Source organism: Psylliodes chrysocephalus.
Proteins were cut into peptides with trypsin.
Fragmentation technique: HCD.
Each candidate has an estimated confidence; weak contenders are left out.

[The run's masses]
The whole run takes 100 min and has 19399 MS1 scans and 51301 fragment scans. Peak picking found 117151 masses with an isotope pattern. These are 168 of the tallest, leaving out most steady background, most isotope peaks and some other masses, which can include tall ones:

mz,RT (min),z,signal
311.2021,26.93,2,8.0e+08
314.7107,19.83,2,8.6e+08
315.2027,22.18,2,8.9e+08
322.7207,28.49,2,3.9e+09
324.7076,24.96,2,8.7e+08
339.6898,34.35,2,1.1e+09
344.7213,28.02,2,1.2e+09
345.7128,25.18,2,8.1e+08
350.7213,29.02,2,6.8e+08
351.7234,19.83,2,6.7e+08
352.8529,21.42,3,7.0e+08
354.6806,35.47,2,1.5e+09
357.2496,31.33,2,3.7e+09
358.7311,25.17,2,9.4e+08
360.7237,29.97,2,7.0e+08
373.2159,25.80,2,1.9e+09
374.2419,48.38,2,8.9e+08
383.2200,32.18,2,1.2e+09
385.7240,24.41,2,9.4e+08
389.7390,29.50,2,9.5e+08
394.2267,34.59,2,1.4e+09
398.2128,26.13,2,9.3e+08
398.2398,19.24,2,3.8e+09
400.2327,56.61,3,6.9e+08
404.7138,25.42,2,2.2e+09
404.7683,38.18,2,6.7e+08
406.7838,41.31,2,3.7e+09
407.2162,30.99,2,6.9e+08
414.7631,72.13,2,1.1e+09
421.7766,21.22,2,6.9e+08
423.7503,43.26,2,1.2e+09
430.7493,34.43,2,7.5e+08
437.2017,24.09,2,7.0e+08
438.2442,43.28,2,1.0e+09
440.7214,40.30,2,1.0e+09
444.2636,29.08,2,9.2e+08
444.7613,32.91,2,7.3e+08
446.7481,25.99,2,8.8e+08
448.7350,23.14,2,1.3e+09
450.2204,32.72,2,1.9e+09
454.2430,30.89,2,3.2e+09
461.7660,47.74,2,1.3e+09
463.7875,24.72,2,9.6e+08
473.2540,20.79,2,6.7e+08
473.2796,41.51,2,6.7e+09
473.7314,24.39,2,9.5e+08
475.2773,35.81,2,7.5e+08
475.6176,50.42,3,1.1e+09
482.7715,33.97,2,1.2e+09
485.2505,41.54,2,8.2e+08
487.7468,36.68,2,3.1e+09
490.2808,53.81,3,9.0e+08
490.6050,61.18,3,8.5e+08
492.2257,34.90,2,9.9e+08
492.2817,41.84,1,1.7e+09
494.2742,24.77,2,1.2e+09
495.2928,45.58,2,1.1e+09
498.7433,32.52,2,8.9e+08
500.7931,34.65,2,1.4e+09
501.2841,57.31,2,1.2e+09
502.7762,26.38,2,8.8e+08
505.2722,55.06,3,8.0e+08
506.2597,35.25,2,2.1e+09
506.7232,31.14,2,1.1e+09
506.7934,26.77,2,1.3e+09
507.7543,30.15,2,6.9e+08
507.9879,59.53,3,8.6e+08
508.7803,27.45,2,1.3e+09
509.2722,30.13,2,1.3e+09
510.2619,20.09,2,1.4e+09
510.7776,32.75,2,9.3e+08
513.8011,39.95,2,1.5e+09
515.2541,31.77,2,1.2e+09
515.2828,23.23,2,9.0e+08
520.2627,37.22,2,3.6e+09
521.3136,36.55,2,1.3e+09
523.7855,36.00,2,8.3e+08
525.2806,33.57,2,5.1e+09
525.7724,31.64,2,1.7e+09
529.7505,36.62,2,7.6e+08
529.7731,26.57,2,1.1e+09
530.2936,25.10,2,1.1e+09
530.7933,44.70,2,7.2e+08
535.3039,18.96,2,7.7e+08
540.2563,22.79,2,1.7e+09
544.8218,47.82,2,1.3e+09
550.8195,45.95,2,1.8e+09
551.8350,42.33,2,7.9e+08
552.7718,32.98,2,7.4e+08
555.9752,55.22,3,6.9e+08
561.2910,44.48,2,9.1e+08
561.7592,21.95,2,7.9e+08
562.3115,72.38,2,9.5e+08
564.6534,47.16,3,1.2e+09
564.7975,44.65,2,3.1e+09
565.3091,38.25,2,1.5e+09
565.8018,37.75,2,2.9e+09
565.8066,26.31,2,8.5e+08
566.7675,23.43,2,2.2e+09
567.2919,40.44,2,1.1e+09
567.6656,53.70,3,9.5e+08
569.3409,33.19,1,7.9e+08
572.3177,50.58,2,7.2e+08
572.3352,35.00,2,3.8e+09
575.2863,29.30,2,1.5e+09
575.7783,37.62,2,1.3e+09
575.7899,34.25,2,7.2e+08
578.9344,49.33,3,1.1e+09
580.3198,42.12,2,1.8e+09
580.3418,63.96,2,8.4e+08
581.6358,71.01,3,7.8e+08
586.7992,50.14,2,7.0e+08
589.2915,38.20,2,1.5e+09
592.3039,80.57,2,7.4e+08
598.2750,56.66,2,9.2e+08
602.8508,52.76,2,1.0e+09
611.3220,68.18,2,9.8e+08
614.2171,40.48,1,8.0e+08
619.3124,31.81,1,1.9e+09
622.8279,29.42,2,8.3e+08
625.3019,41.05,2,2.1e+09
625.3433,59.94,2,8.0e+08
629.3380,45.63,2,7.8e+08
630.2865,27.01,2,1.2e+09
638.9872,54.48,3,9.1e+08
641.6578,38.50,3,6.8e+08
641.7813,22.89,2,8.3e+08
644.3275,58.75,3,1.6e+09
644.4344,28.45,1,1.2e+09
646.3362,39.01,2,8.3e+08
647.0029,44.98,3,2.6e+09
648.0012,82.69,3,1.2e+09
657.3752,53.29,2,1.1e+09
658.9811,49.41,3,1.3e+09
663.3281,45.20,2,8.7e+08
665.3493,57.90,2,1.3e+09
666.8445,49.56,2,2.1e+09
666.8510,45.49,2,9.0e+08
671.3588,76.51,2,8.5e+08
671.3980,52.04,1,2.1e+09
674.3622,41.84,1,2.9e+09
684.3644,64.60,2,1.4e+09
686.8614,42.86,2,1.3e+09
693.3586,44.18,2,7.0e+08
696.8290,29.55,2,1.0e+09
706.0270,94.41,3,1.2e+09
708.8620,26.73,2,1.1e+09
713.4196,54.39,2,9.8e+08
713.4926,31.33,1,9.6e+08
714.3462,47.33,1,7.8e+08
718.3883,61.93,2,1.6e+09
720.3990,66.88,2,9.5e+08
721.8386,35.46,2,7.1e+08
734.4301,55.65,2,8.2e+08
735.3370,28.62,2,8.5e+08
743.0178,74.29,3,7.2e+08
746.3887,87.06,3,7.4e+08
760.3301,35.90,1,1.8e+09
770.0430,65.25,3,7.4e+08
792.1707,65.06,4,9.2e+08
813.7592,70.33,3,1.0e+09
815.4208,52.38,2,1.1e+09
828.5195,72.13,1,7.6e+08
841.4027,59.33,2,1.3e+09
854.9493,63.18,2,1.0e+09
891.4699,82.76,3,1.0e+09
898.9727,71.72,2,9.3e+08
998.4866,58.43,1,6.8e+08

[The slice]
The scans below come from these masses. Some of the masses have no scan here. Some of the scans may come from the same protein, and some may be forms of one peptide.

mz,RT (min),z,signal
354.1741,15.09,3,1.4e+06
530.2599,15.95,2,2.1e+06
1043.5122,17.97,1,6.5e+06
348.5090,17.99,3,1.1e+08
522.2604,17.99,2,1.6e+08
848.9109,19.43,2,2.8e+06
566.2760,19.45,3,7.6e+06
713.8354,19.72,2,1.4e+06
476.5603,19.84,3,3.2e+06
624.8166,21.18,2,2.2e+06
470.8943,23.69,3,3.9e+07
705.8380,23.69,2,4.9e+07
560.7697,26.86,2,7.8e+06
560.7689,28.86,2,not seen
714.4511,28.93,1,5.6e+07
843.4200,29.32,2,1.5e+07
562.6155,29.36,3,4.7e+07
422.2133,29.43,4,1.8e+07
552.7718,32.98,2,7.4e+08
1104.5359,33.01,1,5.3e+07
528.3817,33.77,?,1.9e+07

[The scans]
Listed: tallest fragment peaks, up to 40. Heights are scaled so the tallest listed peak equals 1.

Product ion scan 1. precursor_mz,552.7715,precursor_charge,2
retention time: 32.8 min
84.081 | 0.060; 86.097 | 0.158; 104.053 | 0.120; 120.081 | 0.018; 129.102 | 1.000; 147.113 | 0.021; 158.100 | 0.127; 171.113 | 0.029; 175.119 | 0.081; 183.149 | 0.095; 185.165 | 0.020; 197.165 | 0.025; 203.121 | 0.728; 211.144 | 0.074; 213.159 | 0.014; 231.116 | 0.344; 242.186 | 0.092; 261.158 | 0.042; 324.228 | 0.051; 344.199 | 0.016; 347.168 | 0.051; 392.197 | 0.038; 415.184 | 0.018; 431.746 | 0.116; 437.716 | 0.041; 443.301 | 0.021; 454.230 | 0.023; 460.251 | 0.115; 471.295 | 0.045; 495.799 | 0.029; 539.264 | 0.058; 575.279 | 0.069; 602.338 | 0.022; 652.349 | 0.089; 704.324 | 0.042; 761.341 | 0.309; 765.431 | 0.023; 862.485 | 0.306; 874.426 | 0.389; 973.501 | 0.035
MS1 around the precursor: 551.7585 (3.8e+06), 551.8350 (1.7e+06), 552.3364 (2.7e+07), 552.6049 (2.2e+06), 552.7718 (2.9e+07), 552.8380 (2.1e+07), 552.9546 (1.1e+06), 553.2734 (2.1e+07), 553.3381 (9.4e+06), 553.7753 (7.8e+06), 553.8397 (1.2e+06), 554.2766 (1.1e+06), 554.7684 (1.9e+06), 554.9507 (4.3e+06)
Matched peaks: y1 +R (175.119), y3 +GD (347.168), y4 +I (460.251), y5 +D (575.279), y6 +E (704.324), y7 +G (761.341), y8 +L (874.426), y8++ (437.716), y9 +V (973.501), b2 +MV (231.116), b3 +L (344.199), a2 (203.121), int LG (171.113), int VL-CO (185.165), int VL (213.159), int LGED (415.184), imm(L/I) (86.097), imm(M) (104.053)
Assignment: MVLGEDIGDR
How sure: very high, 99%
Alternative assignments: none

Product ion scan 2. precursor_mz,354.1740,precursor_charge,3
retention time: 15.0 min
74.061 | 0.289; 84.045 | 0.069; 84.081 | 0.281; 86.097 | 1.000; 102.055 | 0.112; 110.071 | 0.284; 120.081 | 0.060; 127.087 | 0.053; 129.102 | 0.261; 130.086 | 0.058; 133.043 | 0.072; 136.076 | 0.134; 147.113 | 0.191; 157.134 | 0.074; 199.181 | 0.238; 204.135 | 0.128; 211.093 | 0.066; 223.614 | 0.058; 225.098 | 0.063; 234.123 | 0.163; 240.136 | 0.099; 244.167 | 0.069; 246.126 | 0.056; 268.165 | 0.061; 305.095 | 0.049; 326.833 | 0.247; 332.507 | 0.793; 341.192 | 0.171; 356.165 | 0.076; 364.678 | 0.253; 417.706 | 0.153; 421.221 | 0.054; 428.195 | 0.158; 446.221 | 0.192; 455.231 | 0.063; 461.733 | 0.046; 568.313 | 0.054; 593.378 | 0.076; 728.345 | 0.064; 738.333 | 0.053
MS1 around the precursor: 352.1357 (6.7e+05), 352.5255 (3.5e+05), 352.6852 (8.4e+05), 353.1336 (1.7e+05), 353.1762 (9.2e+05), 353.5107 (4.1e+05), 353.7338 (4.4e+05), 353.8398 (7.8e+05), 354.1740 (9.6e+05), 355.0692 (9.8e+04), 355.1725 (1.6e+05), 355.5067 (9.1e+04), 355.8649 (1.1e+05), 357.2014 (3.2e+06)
Matched peaks: y1 +K (147.113), y1++ (74.061), y2 +G (204.135), y3 +H (341.192), y4 +N (455.231), y5 +I (568.313), y6 +C[Carbamidomethyl] (728.345), y6++ (364.678), y7++ +I (421.221), y1-H2O (129.102), y1-NH3 (130.086), y6-NH3++ (356.165), b3-CH4SO (268.165), b4-CH4SO (428.195), p-CH4SO+++ (332.507), imm(K-NH3) (84.081), imm(L/I) (86.097), imm(H) (110.071), imm(C(cam)) (133.043)
Assignment: M[Oxidation]AIC[Carbamidomethyl]INHGK isolated at M+1
How sure: very high, 99%
Alternative assignments: none

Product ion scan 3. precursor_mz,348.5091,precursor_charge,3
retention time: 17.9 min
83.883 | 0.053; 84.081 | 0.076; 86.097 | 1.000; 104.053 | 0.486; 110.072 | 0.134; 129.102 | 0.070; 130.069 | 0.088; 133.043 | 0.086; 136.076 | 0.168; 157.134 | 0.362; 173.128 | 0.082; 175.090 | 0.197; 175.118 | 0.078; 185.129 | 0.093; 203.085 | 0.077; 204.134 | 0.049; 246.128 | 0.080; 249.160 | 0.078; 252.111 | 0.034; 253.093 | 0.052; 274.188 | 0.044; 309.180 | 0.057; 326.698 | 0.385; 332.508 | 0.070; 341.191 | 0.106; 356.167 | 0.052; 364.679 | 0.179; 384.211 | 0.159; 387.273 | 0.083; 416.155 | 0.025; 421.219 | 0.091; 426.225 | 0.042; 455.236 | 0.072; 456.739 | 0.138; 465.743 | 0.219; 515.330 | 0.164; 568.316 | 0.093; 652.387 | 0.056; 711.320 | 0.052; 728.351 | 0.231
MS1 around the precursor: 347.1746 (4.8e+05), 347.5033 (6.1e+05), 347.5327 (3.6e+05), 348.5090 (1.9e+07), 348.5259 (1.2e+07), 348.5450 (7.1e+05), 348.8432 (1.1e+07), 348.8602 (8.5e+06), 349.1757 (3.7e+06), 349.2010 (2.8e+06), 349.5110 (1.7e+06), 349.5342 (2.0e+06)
Matched peaks: y2 +GK (204.134), y3 +H (341.191), y4 +N (455.236), y5 +I (568.316), y6 +C[Carbamidomethyl] (728.351), y6++ (364.679), y7++ +I (421.219), y8++ +A (456.739), b2 +MA (203.085), y1-H2O (129.102), y6-NH3 (711.320), y6-NH3++ (356.167), a2 (175.090), int AI-CO (157.134), int AI (185.129), imm(K-NH3) (84.081), imm(L/I) (86.097), imm(M) (104.053), imm(H) (110.072), imm(C(cam)) (133.043)
Assignment: MAIC[Carbamidomethyl]INHGK
How sure: very high, 99%
Alternative assignments: none

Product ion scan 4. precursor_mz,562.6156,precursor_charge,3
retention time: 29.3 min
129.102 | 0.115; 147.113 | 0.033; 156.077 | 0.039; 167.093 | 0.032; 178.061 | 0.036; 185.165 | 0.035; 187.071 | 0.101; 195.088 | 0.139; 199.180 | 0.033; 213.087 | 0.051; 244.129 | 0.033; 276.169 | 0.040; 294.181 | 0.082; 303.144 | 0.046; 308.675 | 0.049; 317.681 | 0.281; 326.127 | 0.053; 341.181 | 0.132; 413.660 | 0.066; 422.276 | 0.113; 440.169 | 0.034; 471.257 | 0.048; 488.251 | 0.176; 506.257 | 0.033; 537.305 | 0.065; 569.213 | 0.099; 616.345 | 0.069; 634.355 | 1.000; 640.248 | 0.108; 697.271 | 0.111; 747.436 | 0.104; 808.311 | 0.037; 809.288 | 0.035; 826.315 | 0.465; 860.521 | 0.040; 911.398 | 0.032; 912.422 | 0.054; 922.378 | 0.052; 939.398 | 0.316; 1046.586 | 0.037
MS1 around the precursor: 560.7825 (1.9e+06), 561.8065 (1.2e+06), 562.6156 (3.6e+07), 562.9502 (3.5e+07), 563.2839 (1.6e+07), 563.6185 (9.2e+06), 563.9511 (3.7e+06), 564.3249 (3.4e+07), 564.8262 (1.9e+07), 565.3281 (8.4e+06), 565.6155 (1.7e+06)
Matched peaks: y1 +K (147.113), y2 +F (294.181), y3 +K (422.276), y4 +D (537.305), y5 +P (634.355), y5++ (317.681), y6 +I (747.436), y7 +L (860.521), y9 +GE (1046.586), b2 +GH (195.088), b3 +M (326.127), b4 +N (440.169), b5 +E (569.213), b6 +A (640.248), b7 +G (697.271), b8 +E (826.315), b8++ (413.660), b9 +L (939.398), y1-H2O (129.102), y2-H2O (276.169), y5-H2O (616.345), y5-H2O++ (308.675), b8-H2O (808.311), b8-NH3 (809.288), b9-NH3 (922.378), a2 (167.093), a9 (911.398), int GE (187.071), int PD (213.087), int DK (244.129), int PDK (341.181), int PDKF (488.251)
Assignment: GHMNEAGELIPDKFK
How sure: very high, 99%
Alternative assignments: none

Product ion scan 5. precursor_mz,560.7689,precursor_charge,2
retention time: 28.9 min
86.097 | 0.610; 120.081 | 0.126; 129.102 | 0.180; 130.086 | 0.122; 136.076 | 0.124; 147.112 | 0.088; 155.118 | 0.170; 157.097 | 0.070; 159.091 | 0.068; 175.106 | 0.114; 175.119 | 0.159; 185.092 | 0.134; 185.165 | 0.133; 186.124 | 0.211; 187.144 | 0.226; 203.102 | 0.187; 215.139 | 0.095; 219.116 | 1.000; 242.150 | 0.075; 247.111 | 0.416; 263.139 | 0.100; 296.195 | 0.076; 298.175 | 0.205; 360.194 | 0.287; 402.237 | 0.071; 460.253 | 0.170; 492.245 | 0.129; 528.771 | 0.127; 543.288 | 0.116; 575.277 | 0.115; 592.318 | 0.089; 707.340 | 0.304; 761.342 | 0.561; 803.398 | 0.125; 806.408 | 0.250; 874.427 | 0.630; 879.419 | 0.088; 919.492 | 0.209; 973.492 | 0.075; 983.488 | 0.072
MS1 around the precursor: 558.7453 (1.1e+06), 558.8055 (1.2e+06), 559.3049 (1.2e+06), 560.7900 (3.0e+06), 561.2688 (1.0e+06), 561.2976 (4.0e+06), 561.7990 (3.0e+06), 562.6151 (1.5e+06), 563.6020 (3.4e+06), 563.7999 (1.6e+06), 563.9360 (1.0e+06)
Relative to scan 1, the neutral mass is about 15.99 Da heavier. Recurring here: that scan's y1, y4, y5, y7, y8 and y9. Shifted by that mass: that scan's b2 to 247.111, b3 to 360.194.
Matched peaks: y1 +R (175.119), y4 +IGD (460.253), y5 +D (575.277), y7 +GE (761.342), y8 +L (874.427), y9 +V (973.492), b2 +M[Oxidation]V (247.111), b3 +L (360.194), b3-CH4SO (296.195), a2 (219.116), p-CH4SO++ (528.771), imm(L/I) (86.097)
Assignment: M[Oxidation]VLGEDIGDR
How sure: very high, 99%
Alternative assignments: none

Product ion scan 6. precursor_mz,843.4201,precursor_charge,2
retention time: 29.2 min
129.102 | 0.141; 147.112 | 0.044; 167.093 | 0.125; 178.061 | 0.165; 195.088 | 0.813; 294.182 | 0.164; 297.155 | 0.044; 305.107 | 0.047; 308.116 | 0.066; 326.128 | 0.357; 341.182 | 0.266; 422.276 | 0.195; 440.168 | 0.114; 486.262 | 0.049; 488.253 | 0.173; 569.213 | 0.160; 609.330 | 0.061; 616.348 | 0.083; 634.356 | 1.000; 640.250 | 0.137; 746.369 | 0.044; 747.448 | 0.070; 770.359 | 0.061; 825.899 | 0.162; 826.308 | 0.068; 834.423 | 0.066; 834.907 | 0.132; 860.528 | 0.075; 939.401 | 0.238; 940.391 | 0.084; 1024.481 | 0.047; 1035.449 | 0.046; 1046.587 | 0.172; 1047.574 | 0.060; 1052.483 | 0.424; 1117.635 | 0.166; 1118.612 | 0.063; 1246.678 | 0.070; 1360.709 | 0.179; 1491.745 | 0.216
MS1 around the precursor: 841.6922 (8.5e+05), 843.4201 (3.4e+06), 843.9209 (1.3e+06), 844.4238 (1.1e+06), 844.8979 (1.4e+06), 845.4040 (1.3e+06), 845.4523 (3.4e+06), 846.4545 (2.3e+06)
Same neutral mass as scan 4, at another charge and at about the same time. Shared peaks include scan 4's b9, y1, y2, y3, y5, y6, y7 and y9.
Matched peaks: y1 +K (147.112), y2 +F (294.182), y3 +K (422.276), y5 +PD (634.356), y6 +I (747.448), y7 +L (860.528), y9 +GE (1046.587), y10 +A (1117.635), y11 +E (1246.678), y12 +N (1360.709), y13 +M (1491.745), y13++ (746.369), b2 +GH (195.088), b3 +M (326.128), b4 +N (440.168), b5 +E (569.213), b6 +A (640.250), b8 +GE (826.308), b9 +L (939.401), b10 +I (1052.483), b14++ (770.359), y1-H2O (129.102), y5-H2O (616.348), b3-H2O (308.116), b10-NH3 (1035.449), a2 (167.093), a10 (1024.481), p-H2O++ (834.423), p-NH3++ (834.907), int PDK (341.182), int PDKF (488.253)
Assignment: GHMNEAGELIPDKFK
How sure: very high, 99%
Alternative assignments: none

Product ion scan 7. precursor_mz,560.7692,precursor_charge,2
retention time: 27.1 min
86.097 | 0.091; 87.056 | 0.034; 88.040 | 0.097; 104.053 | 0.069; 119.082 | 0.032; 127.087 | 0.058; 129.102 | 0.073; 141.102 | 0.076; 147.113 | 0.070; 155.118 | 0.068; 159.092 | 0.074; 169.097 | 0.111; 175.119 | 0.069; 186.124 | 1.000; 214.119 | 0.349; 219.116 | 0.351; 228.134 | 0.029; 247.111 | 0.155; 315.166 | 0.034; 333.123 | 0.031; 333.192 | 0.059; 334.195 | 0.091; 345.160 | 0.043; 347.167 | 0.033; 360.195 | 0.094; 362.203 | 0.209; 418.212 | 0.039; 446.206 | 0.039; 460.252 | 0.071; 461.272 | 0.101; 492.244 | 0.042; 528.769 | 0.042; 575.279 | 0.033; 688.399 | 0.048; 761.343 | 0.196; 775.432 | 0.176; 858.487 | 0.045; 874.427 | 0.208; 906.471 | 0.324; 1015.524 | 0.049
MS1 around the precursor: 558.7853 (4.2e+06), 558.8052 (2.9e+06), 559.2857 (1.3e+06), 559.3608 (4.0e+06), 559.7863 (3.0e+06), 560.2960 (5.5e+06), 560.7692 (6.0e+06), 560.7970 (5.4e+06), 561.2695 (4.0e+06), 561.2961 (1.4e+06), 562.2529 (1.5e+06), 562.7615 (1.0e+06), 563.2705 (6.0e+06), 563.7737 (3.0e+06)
The same precursor as scan 5, but 2 min earlier. Recurring here: scan 5's b2, b3, y1, y4, y5, y7 and y8.
Matched peaks: y1 +R (175.119), y3 +GD (347.167), y4 +I (460.252), y5 +D (575.279), y7 +GE (761.343), y8 +L (874.427), b2 +M[Oxidation]V (247.111), b3 +L (360.195), a2 (219.116), p-CH4SO++ (528.769), imm(L/I) (86.097), imm(D) (88.040), imm(M) (104.053)
Assignment: M[Oxidation]VLGEDIGDR
How sure: very high, 99%
Alternative assignments: none
Likely interfering peptide: NVMSNIVSQK [z=2] - y1 (147.113), b2 (214.119), b3 (345.160), y3 (362.203), y4 (461.272), y6 (688.399), y7 (775.432), y8 (906.471)

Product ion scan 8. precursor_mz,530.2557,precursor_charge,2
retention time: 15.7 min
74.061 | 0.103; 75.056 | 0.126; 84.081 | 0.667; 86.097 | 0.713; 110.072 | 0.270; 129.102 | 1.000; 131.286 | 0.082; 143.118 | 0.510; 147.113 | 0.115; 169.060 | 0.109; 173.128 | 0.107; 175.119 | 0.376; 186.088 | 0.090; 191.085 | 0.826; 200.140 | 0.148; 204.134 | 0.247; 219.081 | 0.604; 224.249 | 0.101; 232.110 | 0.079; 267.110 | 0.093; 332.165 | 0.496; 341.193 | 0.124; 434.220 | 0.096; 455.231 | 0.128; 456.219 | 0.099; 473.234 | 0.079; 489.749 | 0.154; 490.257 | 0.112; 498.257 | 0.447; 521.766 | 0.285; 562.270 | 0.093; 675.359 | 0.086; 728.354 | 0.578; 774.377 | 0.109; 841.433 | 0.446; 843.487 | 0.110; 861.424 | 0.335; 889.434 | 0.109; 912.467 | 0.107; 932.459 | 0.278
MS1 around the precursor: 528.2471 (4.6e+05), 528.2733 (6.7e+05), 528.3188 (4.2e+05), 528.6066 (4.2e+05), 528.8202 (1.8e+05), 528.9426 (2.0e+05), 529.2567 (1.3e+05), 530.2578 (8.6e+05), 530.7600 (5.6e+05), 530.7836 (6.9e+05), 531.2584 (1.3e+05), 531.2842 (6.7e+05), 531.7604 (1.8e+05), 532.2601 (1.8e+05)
Compared with scan 3, the neutral mass is about 15.99 Da heavier. Shared peaks include that scan's y2, y3, y4 and y6. Moved by the same mass: that scan's b2 to 219.081.
Matched peaks: y1 +K (147.113), y2 +G (204.134), y3 +H (341.193), y4 +N (455.231), y6 +C[Carbamidomethyl]I (728.354), y7 +I (841.433), y8 +A (912.467), b2 +M[Oxidation]A (219.081), b3 +I (332.165), y1-H2O (129.102), a2 (191.085), p-CH4SO++ (498.257), imm(K-NH3) (84.081), imm(L/I) (86.097), imm(H) (110.072)
Assignment: M[Oxidation]AIC[Carbamidomethyl]INHGK
How sure: very high, 99%
Alternative assignments: none
Likely interfering peptide: KADALQVC[Carbamidomethyl]R [z=2] - y1 (175.119), b2 (200.140), y3 (434.220), y5 (675.359), y7 (861.424), y8 (932.459)

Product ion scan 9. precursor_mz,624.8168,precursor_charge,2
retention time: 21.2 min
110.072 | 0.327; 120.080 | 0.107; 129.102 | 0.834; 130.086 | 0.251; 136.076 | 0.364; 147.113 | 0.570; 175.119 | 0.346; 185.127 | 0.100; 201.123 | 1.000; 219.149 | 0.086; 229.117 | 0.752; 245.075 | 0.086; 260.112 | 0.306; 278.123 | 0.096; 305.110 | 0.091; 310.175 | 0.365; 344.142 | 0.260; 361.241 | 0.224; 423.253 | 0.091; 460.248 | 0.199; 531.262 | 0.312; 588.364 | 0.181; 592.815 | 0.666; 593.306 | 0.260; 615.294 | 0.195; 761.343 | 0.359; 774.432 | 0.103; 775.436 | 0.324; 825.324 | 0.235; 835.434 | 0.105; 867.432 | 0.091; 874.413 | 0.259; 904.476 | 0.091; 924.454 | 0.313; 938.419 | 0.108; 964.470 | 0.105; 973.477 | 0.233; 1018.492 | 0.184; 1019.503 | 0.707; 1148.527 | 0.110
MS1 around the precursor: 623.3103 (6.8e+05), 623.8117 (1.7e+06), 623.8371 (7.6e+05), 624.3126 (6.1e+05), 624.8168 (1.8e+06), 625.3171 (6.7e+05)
Relative to scan 7, this peptide measures about 128.10 Da heavier. The peaks in common include scan 7's y1, y4, y7 and y8.
Matched peaks: y1 +R (175.119), y4 +IGD (460.248), y7 +GED (761.343), y8 +L (874.413), y9 +V (973.477), y6-NH3++ (344.142), p-CH4SO++ (592.815)
Assignment: KM[Oxidation]VLGEDIGDR
How sure: high, 90%
Alternative assignments: none

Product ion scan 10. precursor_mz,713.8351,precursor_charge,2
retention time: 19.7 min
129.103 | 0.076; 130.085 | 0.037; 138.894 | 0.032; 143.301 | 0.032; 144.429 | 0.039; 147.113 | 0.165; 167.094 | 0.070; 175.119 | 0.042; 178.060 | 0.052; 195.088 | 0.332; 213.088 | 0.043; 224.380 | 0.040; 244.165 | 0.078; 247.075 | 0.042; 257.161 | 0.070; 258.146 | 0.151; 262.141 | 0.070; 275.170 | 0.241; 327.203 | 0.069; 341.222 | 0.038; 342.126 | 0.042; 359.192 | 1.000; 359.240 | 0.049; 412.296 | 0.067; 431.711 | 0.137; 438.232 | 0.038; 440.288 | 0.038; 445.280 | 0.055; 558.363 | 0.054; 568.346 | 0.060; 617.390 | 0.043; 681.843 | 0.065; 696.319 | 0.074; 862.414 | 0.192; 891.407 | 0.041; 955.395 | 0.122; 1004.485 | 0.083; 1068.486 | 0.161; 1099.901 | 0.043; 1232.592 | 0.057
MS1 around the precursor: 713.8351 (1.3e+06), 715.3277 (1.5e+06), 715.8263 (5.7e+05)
Relative to scan 6, the neutral mass is about 259.17 Da lighter. Recurring here: scan 6's b2 and y1. Moved by the same mass: that scan's y13 to 1232.592 (y11 here).
Matched peaks: y1 +K (147.113), y2 +D (262.141), y3 +P (359.192), y11 (1232.592), b2 +GH (195.088), b3 +M[Oxidation] (342.126), b9 (955.395), b10 +I (1068.486), y1-H2O (129.103), y1-NH3 (130.085), b10-CH4SO (1004.485), a2 (167.094), p-CH4SO++ (681.843), int PD (213.088)
Assignment: GHM[Oxidation]NEAGELIPDK
How sure: very high, 99%
Alternative assignments: none

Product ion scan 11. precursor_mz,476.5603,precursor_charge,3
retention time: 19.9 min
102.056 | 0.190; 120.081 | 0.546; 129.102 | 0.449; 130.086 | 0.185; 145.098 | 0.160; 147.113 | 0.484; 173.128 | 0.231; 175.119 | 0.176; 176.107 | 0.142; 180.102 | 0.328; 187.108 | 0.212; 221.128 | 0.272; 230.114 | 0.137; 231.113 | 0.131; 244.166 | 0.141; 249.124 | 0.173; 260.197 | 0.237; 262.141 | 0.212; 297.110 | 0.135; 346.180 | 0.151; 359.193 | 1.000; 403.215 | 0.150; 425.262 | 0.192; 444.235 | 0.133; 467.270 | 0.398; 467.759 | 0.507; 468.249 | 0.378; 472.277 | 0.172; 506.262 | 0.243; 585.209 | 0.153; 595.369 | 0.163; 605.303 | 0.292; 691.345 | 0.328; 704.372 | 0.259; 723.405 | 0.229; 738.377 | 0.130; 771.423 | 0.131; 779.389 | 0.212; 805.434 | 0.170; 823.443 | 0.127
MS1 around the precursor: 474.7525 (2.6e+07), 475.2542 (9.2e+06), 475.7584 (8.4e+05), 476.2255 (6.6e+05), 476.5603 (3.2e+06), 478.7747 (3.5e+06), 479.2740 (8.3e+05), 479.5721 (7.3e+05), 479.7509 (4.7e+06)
Matched peaks: y1 +K (147.113), y2 +D (262.141), y3 +P (359.193), y3++ (180.102), y4 +I (472.277), y7 +GEL (771.423), b5 (585.209), y1-H2O (129.102), y1-NH3 (130.086), imm(E) (102.056)
Assignment: GHM[Oxidation]NEAGELIPDK isolated at M+1
How sure: very high, 99%
Alternative assignments: none

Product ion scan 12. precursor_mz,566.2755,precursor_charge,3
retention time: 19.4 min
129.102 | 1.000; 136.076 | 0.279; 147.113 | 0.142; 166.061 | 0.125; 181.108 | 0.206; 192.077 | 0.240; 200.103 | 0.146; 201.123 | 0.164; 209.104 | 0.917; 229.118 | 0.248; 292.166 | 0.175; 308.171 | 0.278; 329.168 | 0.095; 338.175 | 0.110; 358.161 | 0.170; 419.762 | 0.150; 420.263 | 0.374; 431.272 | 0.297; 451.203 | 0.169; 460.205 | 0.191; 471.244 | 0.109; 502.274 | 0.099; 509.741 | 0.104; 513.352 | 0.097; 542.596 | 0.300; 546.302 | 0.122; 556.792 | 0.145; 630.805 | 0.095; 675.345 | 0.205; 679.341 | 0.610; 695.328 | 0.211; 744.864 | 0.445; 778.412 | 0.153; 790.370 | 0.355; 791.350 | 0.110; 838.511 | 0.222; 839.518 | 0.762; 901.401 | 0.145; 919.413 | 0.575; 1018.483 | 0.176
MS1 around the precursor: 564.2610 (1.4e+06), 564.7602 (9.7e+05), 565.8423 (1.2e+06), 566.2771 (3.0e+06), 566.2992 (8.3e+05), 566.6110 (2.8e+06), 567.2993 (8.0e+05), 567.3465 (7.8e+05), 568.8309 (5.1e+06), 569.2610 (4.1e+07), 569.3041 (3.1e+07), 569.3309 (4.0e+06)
Matched peaks: y1 +K (147.113), y3 +QR (431.272), y4 +D (546.302), y5 +E (675.345), y5++ (338.175), y6 +D (790.370), y7 +E (919.413), y7++ (460.205), y8 +V (1018.483), y8++ (509.741), y10++ +EL (630.805), y11++ +E (695.328), y12++ +V (744.864), y13+++ +H (542.596), b2 +AH (209.104), b3 +V (308.171), b6 +EEL (679.341), b7 +V (778.412), y1-H2O (129.102), y5-H2O++ (329.168), y7-H2O (901.401), y7-H2O++ (451.203), a2 (181.108), int VE-CO (201.123), int VE (229.118), int VEE (358.161), int VEEL (471.244)
Assignment: AHVEELVEDEDQRK
How sure: very high, 99%
Alternative assignments: none

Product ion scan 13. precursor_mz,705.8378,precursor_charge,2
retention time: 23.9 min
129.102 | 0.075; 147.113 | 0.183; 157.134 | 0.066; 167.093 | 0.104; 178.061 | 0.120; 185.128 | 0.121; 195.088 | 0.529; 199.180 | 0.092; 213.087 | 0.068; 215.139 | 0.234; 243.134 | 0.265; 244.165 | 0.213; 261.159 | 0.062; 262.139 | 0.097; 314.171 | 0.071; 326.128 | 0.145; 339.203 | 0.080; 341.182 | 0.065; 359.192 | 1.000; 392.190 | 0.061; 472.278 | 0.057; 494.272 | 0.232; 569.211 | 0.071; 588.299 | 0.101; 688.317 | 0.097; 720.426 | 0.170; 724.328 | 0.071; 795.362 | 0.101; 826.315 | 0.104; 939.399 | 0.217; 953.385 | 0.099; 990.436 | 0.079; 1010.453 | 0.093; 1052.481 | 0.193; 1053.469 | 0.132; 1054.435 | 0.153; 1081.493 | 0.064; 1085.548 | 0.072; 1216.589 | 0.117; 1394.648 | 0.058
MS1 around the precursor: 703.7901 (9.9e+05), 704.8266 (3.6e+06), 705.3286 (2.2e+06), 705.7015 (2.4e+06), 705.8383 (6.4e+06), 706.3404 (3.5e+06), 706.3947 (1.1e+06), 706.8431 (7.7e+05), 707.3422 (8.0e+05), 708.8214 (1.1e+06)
Against scan 10, the neutral mass is about 15.99 Da lighter. The peaks in common include scan 10's b2, y1, y2 and y3. Moved by the same mass: that scan's b3 to 326.128, b9 to 939.399, b10 to 1052.481, y11 to 1216.589.
Matched peaks: y1 +K (147.113), y2 +D (262.139), y3 +P (359.192), y4 +I (472.278), y10 (1085.548), y11 +M (1216.589), b2 +GH (195.088), b3 +M (326.128), b5 +NE (569.211), b8 +AGE (826.315), b9 +L (939.399), b10 +I (1052.481), y1-H2O (129.102), y3-H2O (341.182), a2 (167.093), int PD (213.087), int EL-CO (215.139), int EL (243.134)
Assignment: GHMNEAGELIPDK
How sure: very high, 99%
Alternative assignments: none

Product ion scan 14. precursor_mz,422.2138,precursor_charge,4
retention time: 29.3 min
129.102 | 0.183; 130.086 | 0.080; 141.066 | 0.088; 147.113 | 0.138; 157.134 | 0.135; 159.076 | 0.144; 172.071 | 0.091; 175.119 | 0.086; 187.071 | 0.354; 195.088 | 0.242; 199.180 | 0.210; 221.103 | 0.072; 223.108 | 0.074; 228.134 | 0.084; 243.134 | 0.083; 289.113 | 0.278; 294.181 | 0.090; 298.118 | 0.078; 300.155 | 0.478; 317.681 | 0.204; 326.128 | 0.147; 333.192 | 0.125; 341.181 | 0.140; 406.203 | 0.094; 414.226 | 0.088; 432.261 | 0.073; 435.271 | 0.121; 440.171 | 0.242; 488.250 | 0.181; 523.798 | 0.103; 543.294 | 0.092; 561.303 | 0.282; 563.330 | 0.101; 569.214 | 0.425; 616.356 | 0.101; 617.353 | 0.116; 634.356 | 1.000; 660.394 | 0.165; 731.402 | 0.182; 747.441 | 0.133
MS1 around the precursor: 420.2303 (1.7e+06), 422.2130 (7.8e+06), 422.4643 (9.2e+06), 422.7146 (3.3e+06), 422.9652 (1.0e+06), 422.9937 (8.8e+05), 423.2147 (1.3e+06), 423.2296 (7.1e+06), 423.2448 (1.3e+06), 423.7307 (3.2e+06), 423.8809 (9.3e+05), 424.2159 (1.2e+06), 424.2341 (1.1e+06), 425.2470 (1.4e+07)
Same neutral mass as scan 6, in a different charge state and at about the same time. Recurring here: scan 6's b2, b3, b4, b5, y1, y2, y5 and y6.
Matched peaks: y1 +K (147.113), y2 +F (294.181), y5 +PDK (634.356), y5++ (317.681), y6 +I (747.441), y9++ +GEL (523.798), b2 +GH (195.088), b3 +M (326.128), b4 +N (440.171), b5 +E (569.214), y1-H2O (129.102), y1-NH3 (130.086), int GE-CO (159.076), int GE (187.071), int EL (243.134), int GEL (300.155), int PDK (341.181), int PDKF (488.250)
Assignment: GHMNEAGELIPDKFK
How sure: very high, 99%
Alternative assignments: none

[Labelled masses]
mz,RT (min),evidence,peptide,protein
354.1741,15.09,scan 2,M[Oxidation]AIC[Carbamidomethyl]INHGK isolated at M+1,Uncharacterized protein (A0A9P0G516)
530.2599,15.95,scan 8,M[Oxidation]AIC[Carbamidomethyl]INHGK,Uncharacterized protein (A0A9P0G516)
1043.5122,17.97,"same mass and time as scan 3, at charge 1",MAIC[Carbamidomethyl]INHGK,Uncharacterized protein (A0A9P0G516)
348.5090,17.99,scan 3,MAIC[Carbamidomethyl]INHGK,Uncharacterized protein (A0A9P0G516)
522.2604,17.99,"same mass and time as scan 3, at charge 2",MAIC[Carbamidomethyl]INHGK,Uncharacterized protein (A0A9P0G516)
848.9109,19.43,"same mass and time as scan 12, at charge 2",AHVEELVEDEDQRK,Uncharacterized protein (A0A9P0G516)
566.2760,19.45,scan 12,AHVEELVEDEDQRK,Uncharacterized protein (A0A9P0G516)
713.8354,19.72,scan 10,GHM[Oxidation]NEAGELIPDK,Uncharacterized protein (A0A9P0G516)
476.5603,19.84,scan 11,GHM[Oxidation]NEAGELIPDK isolated at M+1,Uncharacterized protein (A0A9P0G516)
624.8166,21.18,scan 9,KM[Oxidation]VLGEDIGDR,Uncharacterized protein (A0A9P0G516)
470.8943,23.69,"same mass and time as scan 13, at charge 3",GHMNEAGELIPDK,Uncharacterized protein (A0A9P0G516)
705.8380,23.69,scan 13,GHMNEAGELIPDK,Uncharacterized protein (A0A9P0G516)
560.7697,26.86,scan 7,M[Oxidation]VLGEDIGDR,Uncharacterized protein (A0A9P0G516)
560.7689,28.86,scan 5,M[Oxidation]VLGEDIGDR,Uncharacterized protein (A0A9P0G516)
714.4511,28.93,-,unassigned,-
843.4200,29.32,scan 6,GHMNEAGELIPDKFK,Uncharacterized protein (A0A9P0G516)
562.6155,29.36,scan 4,GHMNEAGELIPDKFK,Uncharacterized protein (A0A9P0G516)
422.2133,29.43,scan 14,GHMNEAGELIPDKFK,Uncharacterized protein (A0A9P0G516)
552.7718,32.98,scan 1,MVLGEDIGDR,Uncharacterized protein (A0A9P0G516)
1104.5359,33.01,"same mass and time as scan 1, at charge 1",MVLGEDIGDR,Uncharacterized protein (A0A9P0G516)
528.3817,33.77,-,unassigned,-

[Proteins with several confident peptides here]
- Scans 1, 2, 3, 4, 5, 6, 7, 8, 9, 10, 11, 12, 13 and 14: 6 peptides of Uncharacterized protein (PSYICH_LOCUS1980, A0A9P0G516). These scans cover residues 46-56 and 62-99 of its 137 residues.